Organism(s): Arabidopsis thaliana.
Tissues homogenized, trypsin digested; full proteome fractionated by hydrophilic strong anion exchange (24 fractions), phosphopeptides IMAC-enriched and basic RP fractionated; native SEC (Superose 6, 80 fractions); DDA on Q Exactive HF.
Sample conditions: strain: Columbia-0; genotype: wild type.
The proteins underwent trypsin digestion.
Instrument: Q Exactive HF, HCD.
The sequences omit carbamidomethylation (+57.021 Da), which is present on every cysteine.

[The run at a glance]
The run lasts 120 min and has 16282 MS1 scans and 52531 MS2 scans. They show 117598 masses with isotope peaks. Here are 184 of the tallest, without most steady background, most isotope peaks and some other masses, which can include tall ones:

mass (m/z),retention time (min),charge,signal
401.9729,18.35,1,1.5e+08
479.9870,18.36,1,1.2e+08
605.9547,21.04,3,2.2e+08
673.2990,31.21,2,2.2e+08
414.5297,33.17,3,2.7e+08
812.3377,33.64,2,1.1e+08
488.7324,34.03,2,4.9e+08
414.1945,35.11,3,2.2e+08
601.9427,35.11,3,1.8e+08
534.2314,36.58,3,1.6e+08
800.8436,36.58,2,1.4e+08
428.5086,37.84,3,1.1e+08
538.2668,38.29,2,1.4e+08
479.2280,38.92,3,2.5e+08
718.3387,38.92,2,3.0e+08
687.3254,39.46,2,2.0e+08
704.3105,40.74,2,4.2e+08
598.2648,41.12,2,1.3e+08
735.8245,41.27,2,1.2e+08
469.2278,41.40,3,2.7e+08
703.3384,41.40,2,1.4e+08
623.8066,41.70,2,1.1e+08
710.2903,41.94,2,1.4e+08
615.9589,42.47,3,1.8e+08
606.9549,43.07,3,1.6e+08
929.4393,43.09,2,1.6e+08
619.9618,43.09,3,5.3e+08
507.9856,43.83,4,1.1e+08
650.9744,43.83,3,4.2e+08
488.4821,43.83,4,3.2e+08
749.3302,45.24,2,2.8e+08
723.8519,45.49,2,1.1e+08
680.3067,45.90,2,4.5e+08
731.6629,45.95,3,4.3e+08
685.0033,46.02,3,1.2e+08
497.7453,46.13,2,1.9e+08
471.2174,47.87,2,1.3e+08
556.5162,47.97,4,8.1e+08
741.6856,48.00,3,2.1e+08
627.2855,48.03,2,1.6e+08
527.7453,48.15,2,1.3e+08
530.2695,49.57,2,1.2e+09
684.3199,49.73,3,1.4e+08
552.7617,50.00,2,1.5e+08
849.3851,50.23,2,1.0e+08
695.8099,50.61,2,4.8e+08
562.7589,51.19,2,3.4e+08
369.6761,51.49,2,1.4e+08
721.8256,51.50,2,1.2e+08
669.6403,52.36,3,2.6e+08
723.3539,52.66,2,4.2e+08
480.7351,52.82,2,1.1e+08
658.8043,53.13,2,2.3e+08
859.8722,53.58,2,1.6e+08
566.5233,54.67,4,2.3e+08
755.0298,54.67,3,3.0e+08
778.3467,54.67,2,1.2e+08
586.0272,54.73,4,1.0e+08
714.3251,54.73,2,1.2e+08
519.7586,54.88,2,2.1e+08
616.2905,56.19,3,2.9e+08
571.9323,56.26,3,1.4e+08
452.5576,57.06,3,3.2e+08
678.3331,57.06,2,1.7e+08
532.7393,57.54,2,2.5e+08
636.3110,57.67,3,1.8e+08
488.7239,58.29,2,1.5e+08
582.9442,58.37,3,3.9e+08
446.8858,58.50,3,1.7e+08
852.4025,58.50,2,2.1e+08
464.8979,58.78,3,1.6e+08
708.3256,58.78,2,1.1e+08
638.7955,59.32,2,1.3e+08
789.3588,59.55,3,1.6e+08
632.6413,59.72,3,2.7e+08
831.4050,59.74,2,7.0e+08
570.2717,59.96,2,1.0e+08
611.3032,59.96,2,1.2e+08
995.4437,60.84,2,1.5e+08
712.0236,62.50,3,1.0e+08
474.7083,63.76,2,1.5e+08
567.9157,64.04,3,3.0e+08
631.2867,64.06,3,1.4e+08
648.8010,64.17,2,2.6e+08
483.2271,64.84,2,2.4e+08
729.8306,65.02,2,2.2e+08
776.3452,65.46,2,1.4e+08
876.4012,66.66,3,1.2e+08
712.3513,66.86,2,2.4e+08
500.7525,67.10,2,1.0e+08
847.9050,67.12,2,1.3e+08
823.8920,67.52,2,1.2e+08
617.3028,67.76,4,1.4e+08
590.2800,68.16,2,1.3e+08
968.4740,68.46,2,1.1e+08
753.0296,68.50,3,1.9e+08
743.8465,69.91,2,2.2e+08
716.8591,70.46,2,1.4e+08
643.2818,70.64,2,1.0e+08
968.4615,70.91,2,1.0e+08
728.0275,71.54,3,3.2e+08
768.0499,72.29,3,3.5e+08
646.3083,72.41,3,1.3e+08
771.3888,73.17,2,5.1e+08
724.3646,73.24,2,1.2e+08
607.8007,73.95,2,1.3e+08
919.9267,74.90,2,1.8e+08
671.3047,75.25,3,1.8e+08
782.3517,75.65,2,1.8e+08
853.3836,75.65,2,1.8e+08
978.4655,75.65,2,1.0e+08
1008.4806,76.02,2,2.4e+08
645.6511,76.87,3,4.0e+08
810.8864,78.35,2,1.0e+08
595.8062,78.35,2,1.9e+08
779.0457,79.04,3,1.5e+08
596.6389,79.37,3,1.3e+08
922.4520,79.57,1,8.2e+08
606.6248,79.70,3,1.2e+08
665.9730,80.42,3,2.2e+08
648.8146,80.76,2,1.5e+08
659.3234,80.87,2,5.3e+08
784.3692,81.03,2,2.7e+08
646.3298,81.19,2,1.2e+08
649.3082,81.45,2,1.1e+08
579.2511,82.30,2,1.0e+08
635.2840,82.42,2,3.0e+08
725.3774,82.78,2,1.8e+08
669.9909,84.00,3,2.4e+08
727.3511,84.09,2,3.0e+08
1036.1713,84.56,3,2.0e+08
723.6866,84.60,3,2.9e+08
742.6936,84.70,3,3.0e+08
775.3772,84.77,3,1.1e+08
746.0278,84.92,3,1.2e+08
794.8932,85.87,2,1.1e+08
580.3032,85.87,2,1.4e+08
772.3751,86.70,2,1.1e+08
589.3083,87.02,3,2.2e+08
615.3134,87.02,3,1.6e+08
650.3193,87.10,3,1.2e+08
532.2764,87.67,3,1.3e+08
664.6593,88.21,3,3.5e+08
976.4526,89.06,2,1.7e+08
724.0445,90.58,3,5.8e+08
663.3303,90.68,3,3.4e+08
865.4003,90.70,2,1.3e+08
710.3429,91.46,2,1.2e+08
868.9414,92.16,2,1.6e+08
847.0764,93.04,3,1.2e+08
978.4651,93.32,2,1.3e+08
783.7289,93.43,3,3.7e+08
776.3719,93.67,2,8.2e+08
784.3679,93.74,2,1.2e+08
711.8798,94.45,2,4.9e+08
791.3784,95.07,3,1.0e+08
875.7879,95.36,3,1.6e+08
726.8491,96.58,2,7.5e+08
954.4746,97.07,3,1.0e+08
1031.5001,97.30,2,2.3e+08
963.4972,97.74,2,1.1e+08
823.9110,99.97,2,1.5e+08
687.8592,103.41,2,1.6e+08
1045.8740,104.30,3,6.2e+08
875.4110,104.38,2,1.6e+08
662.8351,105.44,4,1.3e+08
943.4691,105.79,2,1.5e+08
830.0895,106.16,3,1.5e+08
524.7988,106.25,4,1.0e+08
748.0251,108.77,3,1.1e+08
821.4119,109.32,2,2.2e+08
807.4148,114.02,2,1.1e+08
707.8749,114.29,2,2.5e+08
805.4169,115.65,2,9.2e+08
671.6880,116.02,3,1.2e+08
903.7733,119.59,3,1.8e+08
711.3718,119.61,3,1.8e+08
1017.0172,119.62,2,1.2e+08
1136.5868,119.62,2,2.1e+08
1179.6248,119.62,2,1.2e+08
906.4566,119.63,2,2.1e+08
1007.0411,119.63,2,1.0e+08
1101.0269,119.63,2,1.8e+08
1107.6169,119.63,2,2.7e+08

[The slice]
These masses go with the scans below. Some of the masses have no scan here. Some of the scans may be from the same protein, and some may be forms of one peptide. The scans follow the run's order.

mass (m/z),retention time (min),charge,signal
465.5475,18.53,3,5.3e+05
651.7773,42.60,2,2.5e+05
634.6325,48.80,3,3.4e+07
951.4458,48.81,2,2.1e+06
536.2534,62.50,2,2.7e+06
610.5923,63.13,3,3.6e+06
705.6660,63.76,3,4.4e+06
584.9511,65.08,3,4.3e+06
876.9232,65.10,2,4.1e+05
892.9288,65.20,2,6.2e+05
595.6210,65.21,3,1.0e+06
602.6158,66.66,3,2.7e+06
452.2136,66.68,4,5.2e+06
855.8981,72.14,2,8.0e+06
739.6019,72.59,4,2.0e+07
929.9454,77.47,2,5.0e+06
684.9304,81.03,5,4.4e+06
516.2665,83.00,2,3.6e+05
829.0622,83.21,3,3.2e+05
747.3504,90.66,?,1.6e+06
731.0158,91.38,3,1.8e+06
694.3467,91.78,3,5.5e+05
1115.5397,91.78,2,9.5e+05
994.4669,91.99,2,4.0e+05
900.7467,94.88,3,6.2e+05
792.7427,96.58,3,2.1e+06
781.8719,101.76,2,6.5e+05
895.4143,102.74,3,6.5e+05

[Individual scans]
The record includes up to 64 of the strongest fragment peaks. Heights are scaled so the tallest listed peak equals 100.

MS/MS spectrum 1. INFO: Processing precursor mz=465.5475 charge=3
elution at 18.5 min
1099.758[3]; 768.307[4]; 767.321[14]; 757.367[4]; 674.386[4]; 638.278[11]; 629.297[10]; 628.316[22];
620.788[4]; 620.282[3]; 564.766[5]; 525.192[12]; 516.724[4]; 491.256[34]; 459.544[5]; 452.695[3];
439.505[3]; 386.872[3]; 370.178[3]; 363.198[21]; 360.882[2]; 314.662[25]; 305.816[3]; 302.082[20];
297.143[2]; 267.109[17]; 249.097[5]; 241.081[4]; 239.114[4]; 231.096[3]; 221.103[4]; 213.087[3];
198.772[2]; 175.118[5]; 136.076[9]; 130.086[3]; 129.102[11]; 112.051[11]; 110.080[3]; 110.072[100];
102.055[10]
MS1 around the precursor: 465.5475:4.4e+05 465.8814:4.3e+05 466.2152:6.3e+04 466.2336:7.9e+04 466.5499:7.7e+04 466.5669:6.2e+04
Sequence: HEEELEHQTSR
Reliability: 99%
Also possible: none close
Source protein: Tetratricopeptide repeat (TPR)-like superfamily protein (At5g20190, F4K464)
Peak identities:
102.06 → E immonium
110.07 → H immonium
175.12 → y1
239.11 → a2
249.10 → b2-H2O
267.11 → b2
314.66 → y5++
363.20 → y3
370.18 → y6-H2O++
452.70 → b7++
459.54 → p-H2O+++
491.26 → y4
516.72 → b8++
525.19 → b4
564.77 → y9++
620.28 → y10-H2O++
620.79 → y10-H2O++ isotope
628.32 → y5
629.30 → y10++
638.28 → b5
757.37 → y6
767.32 → b6

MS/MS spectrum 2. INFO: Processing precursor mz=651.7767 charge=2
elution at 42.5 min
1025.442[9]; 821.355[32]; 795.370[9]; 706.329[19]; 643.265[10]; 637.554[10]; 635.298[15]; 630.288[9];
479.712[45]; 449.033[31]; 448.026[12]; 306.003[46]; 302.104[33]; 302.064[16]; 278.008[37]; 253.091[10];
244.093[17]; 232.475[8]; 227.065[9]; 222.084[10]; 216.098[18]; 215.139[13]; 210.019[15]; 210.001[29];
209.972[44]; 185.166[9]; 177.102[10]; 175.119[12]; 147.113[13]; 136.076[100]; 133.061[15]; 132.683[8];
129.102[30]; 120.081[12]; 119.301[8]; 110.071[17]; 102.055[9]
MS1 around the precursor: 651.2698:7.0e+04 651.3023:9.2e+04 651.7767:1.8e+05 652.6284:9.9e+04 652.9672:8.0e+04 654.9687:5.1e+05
Sequence: no confident match

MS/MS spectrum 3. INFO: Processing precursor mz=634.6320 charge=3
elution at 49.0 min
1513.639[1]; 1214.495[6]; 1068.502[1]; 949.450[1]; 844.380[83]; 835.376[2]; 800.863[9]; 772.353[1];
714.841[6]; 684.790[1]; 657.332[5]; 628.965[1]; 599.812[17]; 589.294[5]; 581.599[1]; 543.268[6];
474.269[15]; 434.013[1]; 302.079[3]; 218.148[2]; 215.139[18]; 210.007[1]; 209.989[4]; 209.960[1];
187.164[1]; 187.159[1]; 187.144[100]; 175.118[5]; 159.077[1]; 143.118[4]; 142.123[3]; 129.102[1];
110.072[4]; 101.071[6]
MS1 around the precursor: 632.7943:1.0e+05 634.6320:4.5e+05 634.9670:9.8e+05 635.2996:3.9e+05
Sequence: TISGDDDLPQRDDIGER
Reliability: 99%
Also possible: none close
Source protein: Protein THALLO (THAL, Q8L3P4)
Peak identities:
101.07 → Q immonium
175.12 → y1
187.14 → a2
215.14 → b2
474.27 → y4
543.27 → y9++
589.29 → y5
599.81 → y10++
657.33 → y11++
714.84 → y12++
772.35 → y13++
800.86 → y14++
835.38 → y15-H2O++
844.38 → y15++
1068.50 → y9-NH3

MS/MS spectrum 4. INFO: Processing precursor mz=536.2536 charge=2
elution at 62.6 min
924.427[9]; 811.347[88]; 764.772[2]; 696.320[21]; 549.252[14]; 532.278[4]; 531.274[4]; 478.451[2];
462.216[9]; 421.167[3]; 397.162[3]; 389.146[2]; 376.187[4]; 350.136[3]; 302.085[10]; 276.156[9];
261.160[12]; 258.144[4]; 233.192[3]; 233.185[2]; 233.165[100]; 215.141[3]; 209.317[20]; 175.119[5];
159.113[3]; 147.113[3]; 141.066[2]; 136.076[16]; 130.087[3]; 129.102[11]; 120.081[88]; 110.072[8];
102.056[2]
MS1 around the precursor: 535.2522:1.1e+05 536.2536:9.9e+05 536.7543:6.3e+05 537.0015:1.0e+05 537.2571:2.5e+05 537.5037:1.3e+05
Sequence: FIDFSGEEK
Reliability: 99%
Also possible: none close
Source protein: FBD-associated F-box protein At5g22730 (At5g22730, Q9FNI8)
Peak identities:
102.06 → E immonium
120.08 → F immonium
129.10 → y1-H2O
130.09 → y1-NH3
147.11 → y1
233.17 → a2
258.14 → y2-H2O
261.16 → b2
276.16 → y2
350.14 → internal-DFS
376.19 → b3
462.22 → y4
549.25 → y5
696.32 → y6
811.35 → y7
924.43 → y8

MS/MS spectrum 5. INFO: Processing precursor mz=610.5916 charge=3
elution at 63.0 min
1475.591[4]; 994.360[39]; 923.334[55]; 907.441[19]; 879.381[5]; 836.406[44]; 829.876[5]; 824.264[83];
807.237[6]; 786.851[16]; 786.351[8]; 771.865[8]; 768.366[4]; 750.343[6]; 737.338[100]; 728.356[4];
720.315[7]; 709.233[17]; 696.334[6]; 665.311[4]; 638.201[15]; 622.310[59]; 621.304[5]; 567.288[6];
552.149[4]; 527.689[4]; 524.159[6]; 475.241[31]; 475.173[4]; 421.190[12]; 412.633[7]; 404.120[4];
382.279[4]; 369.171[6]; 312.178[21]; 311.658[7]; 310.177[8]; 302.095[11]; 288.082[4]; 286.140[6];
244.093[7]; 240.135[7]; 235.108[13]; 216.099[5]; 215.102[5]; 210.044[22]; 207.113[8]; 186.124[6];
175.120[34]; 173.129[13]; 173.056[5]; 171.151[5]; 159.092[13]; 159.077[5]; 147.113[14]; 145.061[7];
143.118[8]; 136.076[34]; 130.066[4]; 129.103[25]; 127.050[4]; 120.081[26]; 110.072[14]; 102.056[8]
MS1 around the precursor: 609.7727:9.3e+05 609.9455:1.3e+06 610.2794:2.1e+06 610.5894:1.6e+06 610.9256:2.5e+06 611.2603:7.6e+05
Sequence: CENHN[Ammonia-loss]ADVAVDFYHR
Reliability: 45%
Also possible: CEN[Ammonia-loss]HNADVAVDFYHR, 25%
Positional isomers that this scan does not fully resolve.
Source protein: Beta-D-glucopyranosyl abscisate beta-glucosidase (BGLU18, Q9SE50), if the peptide is right
Peak identities for the first candidate:
102.06 → E immonium
110.07 → H immonium
120.08 → F immonium
136.08 → Y immonium
175.12 → y1
215.10 → internal-DV
216.10 → internal-EN-CO
244.09 → internal-EN
286.14 → internal-ADV
311.66 → y4++
312.18 → y2
369.17 → y5++
404.12 → b3
412.63 → b7++
475.24 → y3
524.16 → b4-NH3
622.31 → y4
638.20 → b5
709.23 → b6
720.32 → y5-NH3
737.34 → y5
807.24 → b7-NH3
824.26 → b7
836.41 → y6
907.44 → y7
923.33 → b8
994.36 → b9

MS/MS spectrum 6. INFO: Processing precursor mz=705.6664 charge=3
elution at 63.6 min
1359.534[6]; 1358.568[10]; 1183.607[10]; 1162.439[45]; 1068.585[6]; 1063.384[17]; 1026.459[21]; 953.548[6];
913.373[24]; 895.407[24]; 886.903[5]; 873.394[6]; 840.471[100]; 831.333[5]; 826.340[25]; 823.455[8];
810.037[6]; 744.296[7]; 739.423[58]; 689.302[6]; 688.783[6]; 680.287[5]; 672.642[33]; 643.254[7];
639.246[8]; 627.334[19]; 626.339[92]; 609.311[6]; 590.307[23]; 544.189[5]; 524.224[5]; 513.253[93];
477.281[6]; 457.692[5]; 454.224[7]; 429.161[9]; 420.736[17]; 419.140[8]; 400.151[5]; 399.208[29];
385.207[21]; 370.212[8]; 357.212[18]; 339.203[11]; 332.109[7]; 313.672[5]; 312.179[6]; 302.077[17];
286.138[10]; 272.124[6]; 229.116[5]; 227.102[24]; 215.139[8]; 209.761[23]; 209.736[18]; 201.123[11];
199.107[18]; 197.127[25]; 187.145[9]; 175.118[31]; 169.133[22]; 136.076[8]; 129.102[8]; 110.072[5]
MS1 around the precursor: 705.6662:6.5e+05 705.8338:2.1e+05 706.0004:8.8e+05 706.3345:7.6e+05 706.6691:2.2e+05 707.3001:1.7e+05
Sequence: VPESDDTSTDDITLLNSHR
Reliability: 99%
Also possible: none close
Source protein: Chloride channel protein CLC-d (CLC-D, P92943)
Peak identities:
110.07 → H immonium
169.13 → a2
175.12 → y1
187.15 → internal-IT-CO
197.13 → b2
199.11 → internal-PE-CO
201.12 → internal-DI-CO
215.14 → internal-IT
227.10 → internal-PE
229.12 → internal-DI
312.18 → y2
313.67 → y5++
332.11 → internal-ESD
370.21 → y6++
399.21 → y3
419.14 → internal-SDDT
420.74 → y7++
429.16 → internal-PESD
477.28 → y8++
513.25 → y4
544.19 → internal-PESDD
609.31 → y5-NH3
626.34 → y5
643.25 → b6
672.64 → y18+++
739.42 → y6
744.30 → b7
823.46 → y7-NH3
831.33 → b8
840.47 → y7
886.90 → y16-NH3++
895.41 → y16++
953.55 → y8
1068.59 → y9
1162.44 → b11
1183.61 → y10
1358.57 → b13-H2O

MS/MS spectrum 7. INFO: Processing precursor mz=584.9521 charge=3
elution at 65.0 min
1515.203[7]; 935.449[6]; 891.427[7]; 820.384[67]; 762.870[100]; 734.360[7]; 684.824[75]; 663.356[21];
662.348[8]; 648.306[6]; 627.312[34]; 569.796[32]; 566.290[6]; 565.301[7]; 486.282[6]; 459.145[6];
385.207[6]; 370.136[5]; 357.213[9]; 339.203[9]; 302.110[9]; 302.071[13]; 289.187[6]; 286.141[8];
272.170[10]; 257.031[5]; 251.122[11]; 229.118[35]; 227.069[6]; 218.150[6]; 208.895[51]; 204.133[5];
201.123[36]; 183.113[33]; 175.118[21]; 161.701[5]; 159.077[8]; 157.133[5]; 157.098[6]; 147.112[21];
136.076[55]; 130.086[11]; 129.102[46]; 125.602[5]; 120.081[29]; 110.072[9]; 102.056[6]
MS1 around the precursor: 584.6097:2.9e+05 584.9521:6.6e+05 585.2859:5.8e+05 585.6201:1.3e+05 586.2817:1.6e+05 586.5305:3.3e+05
Sequence: LDGVDDTEEYLATRR
Reliability: 99%
Also possible: none close
Source protein: Myosin-17 (XI-K, F4K5J1)
Peak identities:
102.06 → E immonium
129.10 → internal-GV-CO
136.08 → Y immonium
157.10 → internal-GV
175.12 → y1
201.12 → a2
229.12 → b2
286.14 → b3
357.21 → a4
385.21 → b4
486.28 → y4-NH3
569.80 → y9++
627.31 → y10++
684.82 → y11++
734.36 → y12++
762.87 → y13++
820.38 → y14++

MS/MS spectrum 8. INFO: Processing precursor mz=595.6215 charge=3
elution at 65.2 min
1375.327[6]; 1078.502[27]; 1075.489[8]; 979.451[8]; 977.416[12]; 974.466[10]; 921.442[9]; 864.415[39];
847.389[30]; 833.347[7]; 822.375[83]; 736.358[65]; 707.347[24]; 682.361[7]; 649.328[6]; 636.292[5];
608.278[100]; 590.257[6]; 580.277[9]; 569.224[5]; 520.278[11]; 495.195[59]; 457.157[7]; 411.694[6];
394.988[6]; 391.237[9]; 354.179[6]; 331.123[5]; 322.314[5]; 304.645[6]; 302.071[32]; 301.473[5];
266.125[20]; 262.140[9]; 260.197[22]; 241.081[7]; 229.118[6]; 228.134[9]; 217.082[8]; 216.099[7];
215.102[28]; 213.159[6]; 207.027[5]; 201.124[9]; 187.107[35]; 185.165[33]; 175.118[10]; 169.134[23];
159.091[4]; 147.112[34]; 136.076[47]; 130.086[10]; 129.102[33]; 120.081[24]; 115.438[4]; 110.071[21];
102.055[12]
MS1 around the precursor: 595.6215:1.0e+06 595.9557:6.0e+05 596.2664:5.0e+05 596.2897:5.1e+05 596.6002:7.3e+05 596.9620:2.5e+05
Sequence: HQNDLVDVQSEEMLK
Reliability: 99%
Also possible: none close
Source protein: Protein THALLO (THAL, Q8L3P4)
Peak identities:
102.06 → E immonium
110.07 → H immonium
129.10 → y1-H2O
130.09 → y1-NH3
147.11 → y1
185.17 → internal-LV-CO
187.11 → internal-VD-CO
201.12 → internal-DL-CO
213.16 → internal-LV
215.10 → internal-VD
216.10 → internal-QS
217.08 → internal-SE
228.13 → internal-VQ
229.12 → internal-DL
260.20 → y2
266.13 → b2
304.65 → b5++
354.18 → b6++
391.24 → y3
411.69 → b7++
495.20 → b4
520.28 → y4
608.28 → b5
649.33 → y5
707.35 → b6
736.36 → y6
822.38 → b7
847.39 → y7-NH3
864.42 → y7
921.44 → b8
1078.50 → y9

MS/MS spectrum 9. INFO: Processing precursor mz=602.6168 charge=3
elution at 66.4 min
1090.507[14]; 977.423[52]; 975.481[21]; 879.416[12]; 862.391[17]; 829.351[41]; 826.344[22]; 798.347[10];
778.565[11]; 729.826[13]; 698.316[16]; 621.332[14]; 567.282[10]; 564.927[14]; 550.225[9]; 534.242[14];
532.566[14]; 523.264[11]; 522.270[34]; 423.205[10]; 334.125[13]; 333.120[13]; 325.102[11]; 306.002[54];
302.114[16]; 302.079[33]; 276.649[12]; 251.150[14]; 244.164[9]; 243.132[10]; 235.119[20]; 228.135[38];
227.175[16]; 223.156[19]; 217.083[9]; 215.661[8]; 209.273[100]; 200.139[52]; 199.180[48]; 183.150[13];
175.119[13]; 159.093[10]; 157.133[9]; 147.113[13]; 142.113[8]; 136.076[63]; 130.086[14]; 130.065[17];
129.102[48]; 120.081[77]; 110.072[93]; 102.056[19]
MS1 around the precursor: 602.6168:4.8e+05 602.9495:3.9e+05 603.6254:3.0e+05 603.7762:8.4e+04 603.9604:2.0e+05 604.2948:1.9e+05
Sequence: LPHLYDTHMMEQYK
Reliability: 99%
Also possible: none close
Source protein: Myosin-17 (XI-K, F4K5J1)
Peak identities:
102.06 → E immonium
110.07 → H immonium
129.10 → y1-H2O
130.09 → y1-NH3
136.08 → Y immonium
147.11 → y1
183.15 → a2
534.24 → y8++
564.93 → y13+++
567.28 → y4
698.32 → y5
729.83 → y11++
798.35 → y12++
829.35 → y6
1090.51 → b9-H2O

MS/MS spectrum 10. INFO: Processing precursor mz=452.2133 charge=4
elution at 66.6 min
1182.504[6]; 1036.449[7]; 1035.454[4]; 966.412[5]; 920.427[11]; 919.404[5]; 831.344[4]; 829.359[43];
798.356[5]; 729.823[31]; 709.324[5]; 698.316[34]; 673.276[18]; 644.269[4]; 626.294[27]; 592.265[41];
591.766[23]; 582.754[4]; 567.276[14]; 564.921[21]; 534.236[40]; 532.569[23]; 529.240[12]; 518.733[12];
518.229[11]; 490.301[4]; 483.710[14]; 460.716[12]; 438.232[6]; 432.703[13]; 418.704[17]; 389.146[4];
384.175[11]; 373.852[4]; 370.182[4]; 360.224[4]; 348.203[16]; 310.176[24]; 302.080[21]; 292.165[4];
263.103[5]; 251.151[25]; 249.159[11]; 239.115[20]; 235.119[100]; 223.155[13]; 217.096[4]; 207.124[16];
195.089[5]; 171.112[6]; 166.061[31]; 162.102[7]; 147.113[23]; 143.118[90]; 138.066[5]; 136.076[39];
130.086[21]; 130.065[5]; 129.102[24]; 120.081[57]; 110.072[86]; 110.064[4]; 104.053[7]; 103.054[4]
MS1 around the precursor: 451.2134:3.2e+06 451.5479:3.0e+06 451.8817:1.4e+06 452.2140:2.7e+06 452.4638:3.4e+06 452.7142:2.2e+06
The same neutral mass as scan 9, at another charge and at about the same time. Recurring here: scan 9's y1, y4, y5, y6, y8++, y11++, y12++ and y13+++.
Sequence: LPHLYDTHMMEQYK
Reliability: 99%
Also possible: none close
Source protein: Myosin-17 (XI-K, F4K5J1)
Peak identities:
104.05 → M immonium
110.07 → H immonium
129.10 → y1-H2O
130.09 → y1-NH3
136.08 → Y immonium
147.11 → y1
207.12 → internal-PH-CO
223.16 → internal-HL-CO
235.12 → internal-PH
239.12 → internal-TH
251.15 → internal-HL
292.17 → y2-H2O
310.18 → y2
348.20 → b3
370.18 → b9+++
389.15 → internal-MEQ
438.23 → y3
483.71 → y7++
529.24 → internal-HLYD
532.57 → y12+++
534.24 → y8++
564.92 → y13+++
567.28 → y4
582.75 → y9-H2O++
626.29 → internal-PHLYD
673.28 → y10++
698.32 → y5
729.82 → y11++
798.36 → y12++
829.36 → y6
966.41 → y7
1182.50 → y9

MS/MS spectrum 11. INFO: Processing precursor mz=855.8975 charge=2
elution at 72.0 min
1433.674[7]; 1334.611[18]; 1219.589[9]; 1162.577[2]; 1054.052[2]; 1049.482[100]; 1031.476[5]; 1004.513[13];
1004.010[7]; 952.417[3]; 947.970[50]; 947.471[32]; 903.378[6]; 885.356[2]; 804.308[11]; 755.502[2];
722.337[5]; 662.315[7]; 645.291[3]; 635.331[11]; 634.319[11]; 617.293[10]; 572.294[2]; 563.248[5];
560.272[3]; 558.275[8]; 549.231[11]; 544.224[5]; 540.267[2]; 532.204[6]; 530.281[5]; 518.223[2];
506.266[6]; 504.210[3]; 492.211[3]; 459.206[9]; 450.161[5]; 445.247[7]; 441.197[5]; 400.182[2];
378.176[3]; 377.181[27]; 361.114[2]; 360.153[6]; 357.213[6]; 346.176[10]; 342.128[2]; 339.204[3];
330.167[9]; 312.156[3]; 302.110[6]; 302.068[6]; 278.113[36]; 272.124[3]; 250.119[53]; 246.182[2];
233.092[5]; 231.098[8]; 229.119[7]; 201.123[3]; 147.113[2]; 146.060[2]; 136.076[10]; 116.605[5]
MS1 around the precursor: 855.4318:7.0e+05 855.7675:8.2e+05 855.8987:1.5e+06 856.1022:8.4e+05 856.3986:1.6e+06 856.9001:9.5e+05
Sequence: NYVDGIPTETDMEVK
Reliability: 99%
Also possible: none close
Source protein: hypothetical protein (AT9943_LOCUS4695, A0A7G2E6P1)
Peak identities:
136.08 → Y immonium
147.11 → y1
201.12 → internal-EV-CO
229.12 → internal-EV
231.10 → internal-TE
246.18 → y2
250.12 → a2
272.12 → internal-VDG
278.11 → b2
357.21 → y3-H2O
360.15 → b3-NH3
377.18 → b3
492.21 → b4
506.27 → y4
532.20 → b5-NH3
544.22 → internal-PTETD
549.23 → b5
634.32 → a6
645.29 → b6-NH3
662.32 → b6
722.34 → y6
952.42 → y8
1031.48 → y9-H2O
1049.48 → y9
1162.58 → y10
1219.59 → y11
1334.61 → y12
1433.67 → y13

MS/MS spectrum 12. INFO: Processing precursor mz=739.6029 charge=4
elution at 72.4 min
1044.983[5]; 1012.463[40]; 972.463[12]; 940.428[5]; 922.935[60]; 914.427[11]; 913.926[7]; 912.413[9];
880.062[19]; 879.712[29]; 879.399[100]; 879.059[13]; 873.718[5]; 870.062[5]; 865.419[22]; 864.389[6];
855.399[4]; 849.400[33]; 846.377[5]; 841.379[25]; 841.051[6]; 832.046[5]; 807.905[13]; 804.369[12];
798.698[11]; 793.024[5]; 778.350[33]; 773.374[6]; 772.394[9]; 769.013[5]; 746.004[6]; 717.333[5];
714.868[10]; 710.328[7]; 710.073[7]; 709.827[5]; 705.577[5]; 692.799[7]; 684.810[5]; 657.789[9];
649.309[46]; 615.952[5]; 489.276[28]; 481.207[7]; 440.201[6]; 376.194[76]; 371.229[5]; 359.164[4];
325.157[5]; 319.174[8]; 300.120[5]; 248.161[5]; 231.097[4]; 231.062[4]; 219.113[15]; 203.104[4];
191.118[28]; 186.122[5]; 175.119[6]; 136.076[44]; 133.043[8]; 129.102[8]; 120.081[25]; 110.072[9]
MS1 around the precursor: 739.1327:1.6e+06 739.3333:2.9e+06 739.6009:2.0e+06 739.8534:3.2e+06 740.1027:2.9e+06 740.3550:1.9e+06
Sequence: KLETFDDYVDDADNSTHNVTADKLTK
Reliability: 90%
Also possible: none close
Source protein: Protein THALLO (THAL, Q8L3P4)
Peak identities:
110.07 → H immonium
120.08 → F immonium
129.10 → y1-H2O
136.08 → Y immonium
248.16 → y2
371.23 → b3
714.87 → y13++
772.39 → y14++
807.91 → y15++
849.40 → b7
865.42 → y16++
913.93 → y17-H2O++
914.43 → y17-NH3++
922.94 → y17++
972.46 → y18++
1012.46 → b8
1044.98 → y19-H2O++

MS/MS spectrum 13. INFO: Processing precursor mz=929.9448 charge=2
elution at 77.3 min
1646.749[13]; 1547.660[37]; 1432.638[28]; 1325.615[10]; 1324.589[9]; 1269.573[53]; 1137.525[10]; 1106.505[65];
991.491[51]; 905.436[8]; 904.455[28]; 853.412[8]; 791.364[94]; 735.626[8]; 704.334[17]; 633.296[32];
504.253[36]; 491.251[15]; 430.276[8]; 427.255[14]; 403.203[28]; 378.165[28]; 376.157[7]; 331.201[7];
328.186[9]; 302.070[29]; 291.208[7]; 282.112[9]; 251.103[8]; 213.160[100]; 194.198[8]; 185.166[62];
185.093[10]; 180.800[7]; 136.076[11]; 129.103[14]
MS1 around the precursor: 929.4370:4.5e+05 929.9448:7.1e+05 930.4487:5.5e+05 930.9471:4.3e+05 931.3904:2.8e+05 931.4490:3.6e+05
Sequence: VLVDYYDSLSAETGNGR
Reliability: 99%
Also possible: none close
Source protein: ATP sulfurylase 4, chloroplastic (APS4, Q9S7D8)
Peak identities:
136.08 → Y immonium
185.17 → a2
213.16 → b2
328.19 → internal-LVD
378.17 → internal-VDY
403.20 → y4
427.26 → b4
491.25 → internal-LVDY
504.25 → y5
633.30 → y6
704.33 → y7
791.36 → y8
904.46 → y9
991.49 → y10
1106.51 → y11
1269.57 → y12
1432.64 → y13
1547.66 → y14
1646.75 → y15

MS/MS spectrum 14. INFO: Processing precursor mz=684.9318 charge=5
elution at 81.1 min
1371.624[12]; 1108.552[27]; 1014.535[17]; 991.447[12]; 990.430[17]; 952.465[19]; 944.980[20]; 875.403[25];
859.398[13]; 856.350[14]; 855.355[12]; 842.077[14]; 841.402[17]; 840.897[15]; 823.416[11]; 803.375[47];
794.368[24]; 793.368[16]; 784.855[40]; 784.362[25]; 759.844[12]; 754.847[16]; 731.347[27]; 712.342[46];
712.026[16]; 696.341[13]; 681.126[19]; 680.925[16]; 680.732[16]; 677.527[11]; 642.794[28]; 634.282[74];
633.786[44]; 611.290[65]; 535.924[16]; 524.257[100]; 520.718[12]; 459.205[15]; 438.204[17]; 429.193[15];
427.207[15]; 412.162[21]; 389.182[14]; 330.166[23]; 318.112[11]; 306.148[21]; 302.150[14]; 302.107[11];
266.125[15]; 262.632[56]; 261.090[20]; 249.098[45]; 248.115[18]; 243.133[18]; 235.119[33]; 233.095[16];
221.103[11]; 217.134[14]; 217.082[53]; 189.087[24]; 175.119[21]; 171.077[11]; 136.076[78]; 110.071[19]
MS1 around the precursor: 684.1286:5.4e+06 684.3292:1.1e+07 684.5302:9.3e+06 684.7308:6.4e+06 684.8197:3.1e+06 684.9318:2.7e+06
Sequence: unassigned

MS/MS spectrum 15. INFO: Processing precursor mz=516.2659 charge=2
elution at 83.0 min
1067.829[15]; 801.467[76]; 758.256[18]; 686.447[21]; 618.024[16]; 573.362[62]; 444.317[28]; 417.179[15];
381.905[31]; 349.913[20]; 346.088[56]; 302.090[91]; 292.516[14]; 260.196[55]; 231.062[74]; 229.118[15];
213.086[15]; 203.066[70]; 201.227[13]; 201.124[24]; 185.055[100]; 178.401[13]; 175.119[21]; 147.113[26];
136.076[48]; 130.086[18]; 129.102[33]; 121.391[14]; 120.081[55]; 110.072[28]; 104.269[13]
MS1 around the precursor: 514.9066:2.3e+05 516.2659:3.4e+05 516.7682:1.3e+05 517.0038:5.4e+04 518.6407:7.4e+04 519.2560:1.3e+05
Sequence: DDDLEAILK
Reliability: 99%
Also possible: none close
Source protein: hypothetical protein (AT9943_LOCUS22108, A0A7G2FJ09)
Peak identities:
129.10 → y1-H2O
130.09 → y1-NH3
147.11 → y1
201.12 → internal-DL-CO
203.07 → a2
229.12 → internal-DL
231.06 → b2
260.20 → y2
346.09 → b3
444.32 → y4
573.36 → y5
686.45 → y6
801.47 → y7

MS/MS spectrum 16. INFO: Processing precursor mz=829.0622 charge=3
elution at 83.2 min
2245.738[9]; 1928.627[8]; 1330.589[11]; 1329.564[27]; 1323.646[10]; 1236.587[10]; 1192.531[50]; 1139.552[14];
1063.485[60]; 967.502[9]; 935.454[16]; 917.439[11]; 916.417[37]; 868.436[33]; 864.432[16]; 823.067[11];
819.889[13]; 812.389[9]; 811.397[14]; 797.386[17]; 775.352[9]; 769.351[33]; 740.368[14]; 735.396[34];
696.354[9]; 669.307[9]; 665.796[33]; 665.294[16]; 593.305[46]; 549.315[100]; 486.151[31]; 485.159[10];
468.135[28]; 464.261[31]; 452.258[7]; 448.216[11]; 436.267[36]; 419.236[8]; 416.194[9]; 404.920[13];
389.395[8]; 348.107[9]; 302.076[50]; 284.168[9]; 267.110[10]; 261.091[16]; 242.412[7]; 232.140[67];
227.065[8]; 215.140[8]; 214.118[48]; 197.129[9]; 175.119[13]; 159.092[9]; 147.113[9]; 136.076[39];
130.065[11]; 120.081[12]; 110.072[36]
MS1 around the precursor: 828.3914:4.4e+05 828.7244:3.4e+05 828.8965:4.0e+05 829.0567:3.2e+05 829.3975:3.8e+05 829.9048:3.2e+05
Sequence: QDGSDLPVVSYSSDAVEWPPAHK via the M+1 peak
Reliability: 90%
Also possible: none close
Source protein: AMSH-like ubiquitin thioesterase 3 (AMSH3, Q5PNU3)
Peak identities:
110.07 → H immonium
136.08 → Y immonium
147.11 → y1
159.09 → W immonium
227.07 → b2-NH3
284.17 → y2
452.26 → y4
485.16 → b5-H2O
486.15 → b5-NH3
549.32 → y5
735.40 → y6
812.39 → b8
823.07 → p-NH3+++
864.43 → y7
1236.59 → y11
1323.65 → y12

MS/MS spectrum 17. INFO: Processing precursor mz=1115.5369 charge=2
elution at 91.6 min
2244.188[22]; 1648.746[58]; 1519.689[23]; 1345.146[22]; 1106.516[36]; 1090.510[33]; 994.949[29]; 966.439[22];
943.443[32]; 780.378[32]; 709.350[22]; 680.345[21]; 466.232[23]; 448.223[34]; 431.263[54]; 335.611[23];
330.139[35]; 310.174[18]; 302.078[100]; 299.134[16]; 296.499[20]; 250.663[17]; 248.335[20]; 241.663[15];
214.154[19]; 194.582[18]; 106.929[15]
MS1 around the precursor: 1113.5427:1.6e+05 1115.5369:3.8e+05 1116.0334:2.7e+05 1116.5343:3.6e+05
Sequence: QLGPSVEGDSGLFYAYDGNLK
Reliability: 90%
Also possible: none close
Source protein: Arabinosyltransferase XEG113 (XEG113, Q8VXZ5)
Peak identities:
214.15 → a2
431.26 → y4
466.23 → b5-NH3
709.35 → y6
780.38 → y7
943.44 → y8
966.44 → y18++
994.95 → y19++
1090.51 → y9
1106.52 → p-H2O++
1519.69 → y14
1648.75 → y15

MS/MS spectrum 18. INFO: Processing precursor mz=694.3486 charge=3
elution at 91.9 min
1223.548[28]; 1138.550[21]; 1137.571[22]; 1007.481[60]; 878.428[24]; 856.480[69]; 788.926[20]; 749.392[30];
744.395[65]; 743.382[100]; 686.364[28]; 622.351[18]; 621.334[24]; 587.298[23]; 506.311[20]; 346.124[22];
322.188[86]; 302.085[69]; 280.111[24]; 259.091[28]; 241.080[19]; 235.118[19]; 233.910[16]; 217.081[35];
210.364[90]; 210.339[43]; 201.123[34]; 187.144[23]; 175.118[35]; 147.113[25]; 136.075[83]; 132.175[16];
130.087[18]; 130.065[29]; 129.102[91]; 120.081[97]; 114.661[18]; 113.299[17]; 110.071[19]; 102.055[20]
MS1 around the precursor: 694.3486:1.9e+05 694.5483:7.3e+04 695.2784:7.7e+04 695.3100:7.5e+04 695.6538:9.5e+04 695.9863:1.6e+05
Sequence: RAMDIVGISEEEQDAIFR via the M+2 peak
Reliability: 99%
Also possible: none close
Source protein: Myosin-17 (XI-K, F4K5J1)
Peak identities:
102.06 → E immonium
120.08 → F immonium
175.12 → y1
201.12 → internal-IS
217.08 → internal-SE
241.08 → internal-EE-H2O
259.09 → internal-EE
322.19 → y2
346.12 → internal-SEE
506.31 → y4
587.30 → b5
621.33 → y5
686.36 → b6
743.38 → b7
749.39 → y6
856.48 → b8
878.43 → y7
1007.48 → y8
1223.55 → y10

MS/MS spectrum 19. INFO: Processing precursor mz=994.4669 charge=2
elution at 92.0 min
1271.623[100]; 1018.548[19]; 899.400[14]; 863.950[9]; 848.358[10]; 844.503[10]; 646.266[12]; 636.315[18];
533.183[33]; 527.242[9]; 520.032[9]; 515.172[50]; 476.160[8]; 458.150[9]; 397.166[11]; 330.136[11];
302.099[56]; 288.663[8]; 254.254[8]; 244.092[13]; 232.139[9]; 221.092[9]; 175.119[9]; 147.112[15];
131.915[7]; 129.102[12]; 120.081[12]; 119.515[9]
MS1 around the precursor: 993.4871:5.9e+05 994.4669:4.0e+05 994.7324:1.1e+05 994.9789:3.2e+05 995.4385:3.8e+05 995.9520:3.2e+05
Sequence: no reliable match

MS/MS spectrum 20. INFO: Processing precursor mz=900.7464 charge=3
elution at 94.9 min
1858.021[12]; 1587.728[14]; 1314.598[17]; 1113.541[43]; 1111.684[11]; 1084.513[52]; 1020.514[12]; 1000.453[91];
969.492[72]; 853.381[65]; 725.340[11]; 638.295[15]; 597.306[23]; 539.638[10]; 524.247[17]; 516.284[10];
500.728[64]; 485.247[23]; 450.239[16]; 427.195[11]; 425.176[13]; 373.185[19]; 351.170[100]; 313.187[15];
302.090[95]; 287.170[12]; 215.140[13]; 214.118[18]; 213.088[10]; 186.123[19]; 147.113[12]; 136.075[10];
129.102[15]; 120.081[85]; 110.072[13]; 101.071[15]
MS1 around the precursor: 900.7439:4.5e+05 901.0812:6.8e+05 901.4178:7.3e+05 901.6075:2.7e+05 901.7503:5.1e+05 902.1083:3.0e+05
Sequence: HSEAVNSQFISDATEDPFQFVGM[Oxidation]K
Reliability: 99%
Also possible: none close
Source protein: AMSH-like ubiquitin thioesterase 3 (AMSH3, Q5PNU3)
Peak identities:
101.07 → Q immonium
110.07 → H immonium
120.08 → F immonium
129.10 → y1-H2O
147.11 → y1
186.12 → internal-VN-CO
213.09 → internal-DP
214.12 → internal-VN
287.17 → y3-CH4SO
351.17 → y3
373.19 → internal-PFQ
425.18 → b4
427.20 → b8++
450.24 → y4
485.25 → y8++
500.73 → b9++
524.25 → b5
597.31 → y5
638.30 → b6
853.38 → b8
969.49 → y8
1000.45 → b9
1020.51 → y9-CH4SO
1084.51 → y9
1113.54 → b10
1314.60 → y11

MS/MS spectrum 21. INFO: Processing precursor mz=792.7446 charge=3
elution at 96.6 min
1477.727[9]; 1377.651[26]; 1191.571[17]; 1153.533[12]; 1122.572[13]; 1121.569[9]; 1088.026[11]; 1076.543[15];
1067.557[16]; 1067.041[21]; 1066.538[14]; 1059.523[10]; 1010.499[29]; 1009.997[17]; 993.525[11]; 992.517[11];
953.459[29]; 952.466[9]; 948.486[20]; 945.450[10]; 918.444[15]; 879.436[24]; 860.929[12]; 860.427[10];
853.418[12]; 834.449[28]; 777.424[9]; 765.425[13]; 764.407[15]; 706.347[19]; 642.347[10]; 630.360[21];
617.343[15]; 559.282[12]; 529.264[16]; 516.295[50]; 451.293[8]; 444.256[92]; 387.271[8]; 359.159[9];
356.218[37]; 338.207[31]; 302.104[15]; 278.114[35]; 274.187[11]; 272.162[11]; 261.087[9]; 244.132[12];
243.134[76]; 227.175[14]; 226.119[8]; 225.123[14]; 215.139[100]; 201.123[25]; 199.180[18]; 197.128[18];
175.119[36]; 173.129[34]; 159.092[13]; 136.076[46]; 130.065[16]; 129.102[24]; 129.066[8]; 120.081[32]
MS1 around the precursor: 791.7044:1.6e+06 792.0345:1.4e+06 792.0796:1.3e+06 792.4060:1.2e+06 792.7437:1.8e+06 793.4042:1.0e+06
Sequence: EILLADDKVWDQNGFNEIVR via the M+2 peak
Reliability: 99%
Also possible: none close
Source protein: Arabinosyltransferase XEG113 (XEG113, Q8VXZ5)
Peak identities:
120.08 → F immonium
159.09 → W immonium
175.12 → y1
199.18 → internal-IL-CO
215.14 → a2
225.12 → b2-H2O
227.18 → internal-IL
243.13 → b2
274.19 → y2
338.21 → b3-H2O
356.22 → b3
359.16 → internal-DDK
387.27 → y3
451.29 → b4-H2O
630.36 → y5
777.42 → y6
834.45 → y7
860.43 → y14++
860.93 → y14++ isotope
948.49 → y8
953.46 → y16++
1010.00 → y17++
1010.50 → y17++ isotope
1059.52 → y9-NH3
1066.54 → y18++
1067.04 → y18++ isotope
1076.54 → y9
1191.57 → y10
1377.65 → y11

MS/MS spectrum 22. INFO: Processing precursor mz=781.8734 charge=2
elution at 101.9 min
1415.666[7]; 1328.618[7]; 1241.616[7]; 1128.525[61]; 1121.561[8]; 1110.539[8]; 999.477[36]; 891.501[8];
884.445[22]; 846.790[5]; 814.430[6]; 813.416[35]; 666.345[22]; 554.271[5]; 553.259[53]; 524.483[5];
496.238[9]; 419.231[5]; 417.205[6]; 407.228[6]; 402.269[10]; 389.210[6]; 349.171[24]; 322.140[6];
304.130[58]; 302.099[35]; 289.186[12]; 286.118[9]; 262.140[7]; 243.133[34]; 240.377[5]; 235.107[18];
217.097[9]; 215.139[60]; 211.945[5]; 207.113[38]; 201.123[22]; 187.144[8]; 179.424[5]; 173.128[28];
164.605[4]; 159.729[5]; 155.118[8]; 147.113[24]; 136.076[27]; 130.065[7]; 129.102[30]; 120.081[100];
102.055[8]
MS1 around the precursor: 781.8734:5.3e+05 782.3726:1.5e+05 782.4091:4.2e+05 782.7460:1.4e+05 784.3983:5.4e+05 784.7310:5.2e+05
Sequence: FSSIEDAFIGFSDK
Reliability: 99%
Also possible: none close
Source protein: Arabinosyltransferase XEG113 (XEG113, Q8VXZ5)
Peak identities:
102.06 → E immonium
120.08 → F immonium
129.10 → y1-H2O
147.11 → y1
173.13 → internal-SI-CO
201.12 → internal-SI
207.11 → a2
215.14 → internal-IE-CO
217.10 → b2-H2O
235.11 → b2
243.13 → internal-IE
262.14 → y2
304.13 → b3-H2O
322.14 → b3
349.17 → y3
496.24 → y4
553.26 → y5
666.35 → y6
813.42 → y7
884.45 → y8
999.48 → y9
1128.53 → y10
1415.67 → y13

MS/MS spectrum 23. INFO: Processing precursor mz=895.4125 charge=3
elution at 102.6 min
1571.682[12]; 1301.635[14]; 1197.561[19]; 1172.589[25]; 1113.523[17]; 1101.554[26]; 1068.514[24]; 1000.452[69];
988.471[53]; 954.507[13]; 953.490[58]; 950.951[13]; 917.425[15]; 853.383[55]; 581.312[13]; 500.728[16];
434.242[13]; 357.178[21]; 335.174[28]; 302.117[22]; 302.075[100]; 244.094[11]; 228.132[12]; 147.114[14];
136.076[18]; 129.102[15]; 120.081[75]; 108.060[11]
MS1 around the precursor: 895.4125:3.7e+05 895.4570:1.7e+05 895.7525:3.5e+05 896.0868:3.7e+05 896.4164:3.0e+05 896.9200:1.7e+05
Relative to scan 20, the neutral mass is about 16.00 Da lighter. Shared peaks include that scan's b8, b9, b9++, b10 and y1. Shifted by that mass: scan 20's y3 to 335.17, y4 to 434.24, y5 to 581.31, y8 to 953.49, y9 to 1068.51.
Sequence: HSEAVNSQFISDATEDPFQFVGMK
Reliability: 90%
Also possible: none close
Source protein: AMSH-like ubiquitin thioesterase 3 (AMSH3, Q5PNU3)
Peak identities:
120.08 → F immonium
129.10 → y1-H2O
147.11 → y1
335.17 → y3
434.24 → y4
500.73 → b9++
581.31 → y5
853.38 → b8
953.49 → y8
1000.45 → b9
1068.51 → y9
1113.52 → b10
1197.56 → y10
1571.68 → y14

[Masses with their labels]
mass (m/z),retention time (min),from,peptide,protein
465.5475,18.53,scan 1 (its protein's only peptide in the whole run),HEEELEHQTSR,Tetratricopeptide repeat (TPR)-like superfamily protein (F4K464) (rests on one peptide)
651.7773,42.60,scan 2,unknown,-
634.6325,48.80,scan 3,TISGDDDLPQRDDIGER,THAL
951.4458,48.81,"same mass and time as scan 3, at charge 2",TISGDDDLPQRDDIGER,THAL
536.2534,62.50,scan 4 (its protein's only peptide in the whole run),FIDFSGEEK,At5g22730 (rests on one peptide)
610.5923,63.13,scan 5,CENHN[Ammonia-loss]ADVAVDFYHR (only a guess),"BGLU18, if the peptide is right"
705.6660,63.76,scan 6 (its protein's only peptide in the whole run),VPESDDTSTDDITLLNSHR,CLC-D (rests on one peptide)
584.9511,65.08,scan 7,LDGVDDTEEYLATRR,XI-K
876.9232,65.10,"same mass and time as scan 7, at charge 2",LDGVDDTEEYLATRR,XI-K
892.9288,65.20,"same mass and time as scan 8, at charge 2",HQNDLVDVQSEEMLK,THAL
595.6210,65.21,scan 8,HQNDLVDVQSEEMLK,THAL
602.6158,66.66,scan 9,LPHLYDTHMMEQYK,XI-K
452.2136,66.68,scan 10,LPHLYDTHMMEQYK,XI-K
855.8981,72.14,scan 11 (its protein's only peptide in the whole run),NYVDGIPTETDMEVK,hypothetical protein (A0A7G2E6P1) (rests on one peptide)
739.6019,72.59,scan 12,KLETFDDYVDDADNSTHNVTADKLTK,THAL
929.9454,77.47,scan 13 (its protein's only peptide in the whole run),VLVDYYDSLSAETGNGR,APS4 (rests on one peptide)
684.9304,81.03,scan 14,unknown,-
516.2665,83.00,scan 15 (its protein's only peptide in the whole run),DDDLEAILK,hypothetical protein (A0A7G2FJ09) (rests on one peptide)
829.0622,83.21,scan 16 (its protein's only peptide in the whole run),QDGSDLPVVSYSSDAVEWPPAHK via the M+1 peak,AMSH3 (rests on one peptide)
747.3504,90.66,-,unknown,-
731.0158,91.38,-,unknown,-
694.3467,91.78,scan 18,RAMDIVGISEEEQDAIFR via the M+2 peak,XI-K
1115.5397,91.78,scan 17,QLGPSVEGDSGLFYAYDGNLK,XEG113
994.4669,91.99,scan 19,unknown,-
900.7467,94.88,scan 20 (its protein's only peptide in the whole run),HSEAVNSQFISDATEDPFQFVGM[Oxidation]K,AMSH3 (rests on one peptide)
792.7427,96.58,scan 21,EILLADDKVWDQNGFNEIVR via the M+2 peak,XEG113
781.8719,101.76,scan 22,FSSIEDAFIGFSDK,XEG113
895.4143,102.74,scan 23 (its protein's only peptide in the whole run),HSEAVNSQFISDATEDPFQFVGMK,AMSH3 (rests on one peptide)

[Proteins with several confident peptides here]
- Scans 3, 8 and 12: 3 peptides of Protein THALLO (THAL, Q8L3P4). These scans cover residues 394-408, 443-468 and 478-494 of its 654 residues.
- Scans 7, 9, 10 and 18: 3 peptides of Myosin-17 (XI-K, F4K5J1). These scans cover residues 108-121 and 290-321 of its 1531 residues.
- Scans 16, 20 and 23: 2 peptides of AMSH-like ubiquitin thioesterase 3 (AMSH3, Q5PNU3). These scans cover residues 112-134 and 263-286 of its 507 residues.
- Scans 17, 21 and 22: 3 peptides of Arabinosyltransferase XEG113 (XEG113, Q8VXZ5). These scans cover residues 295-314, 316-336 and 576-589 of its 644 residues.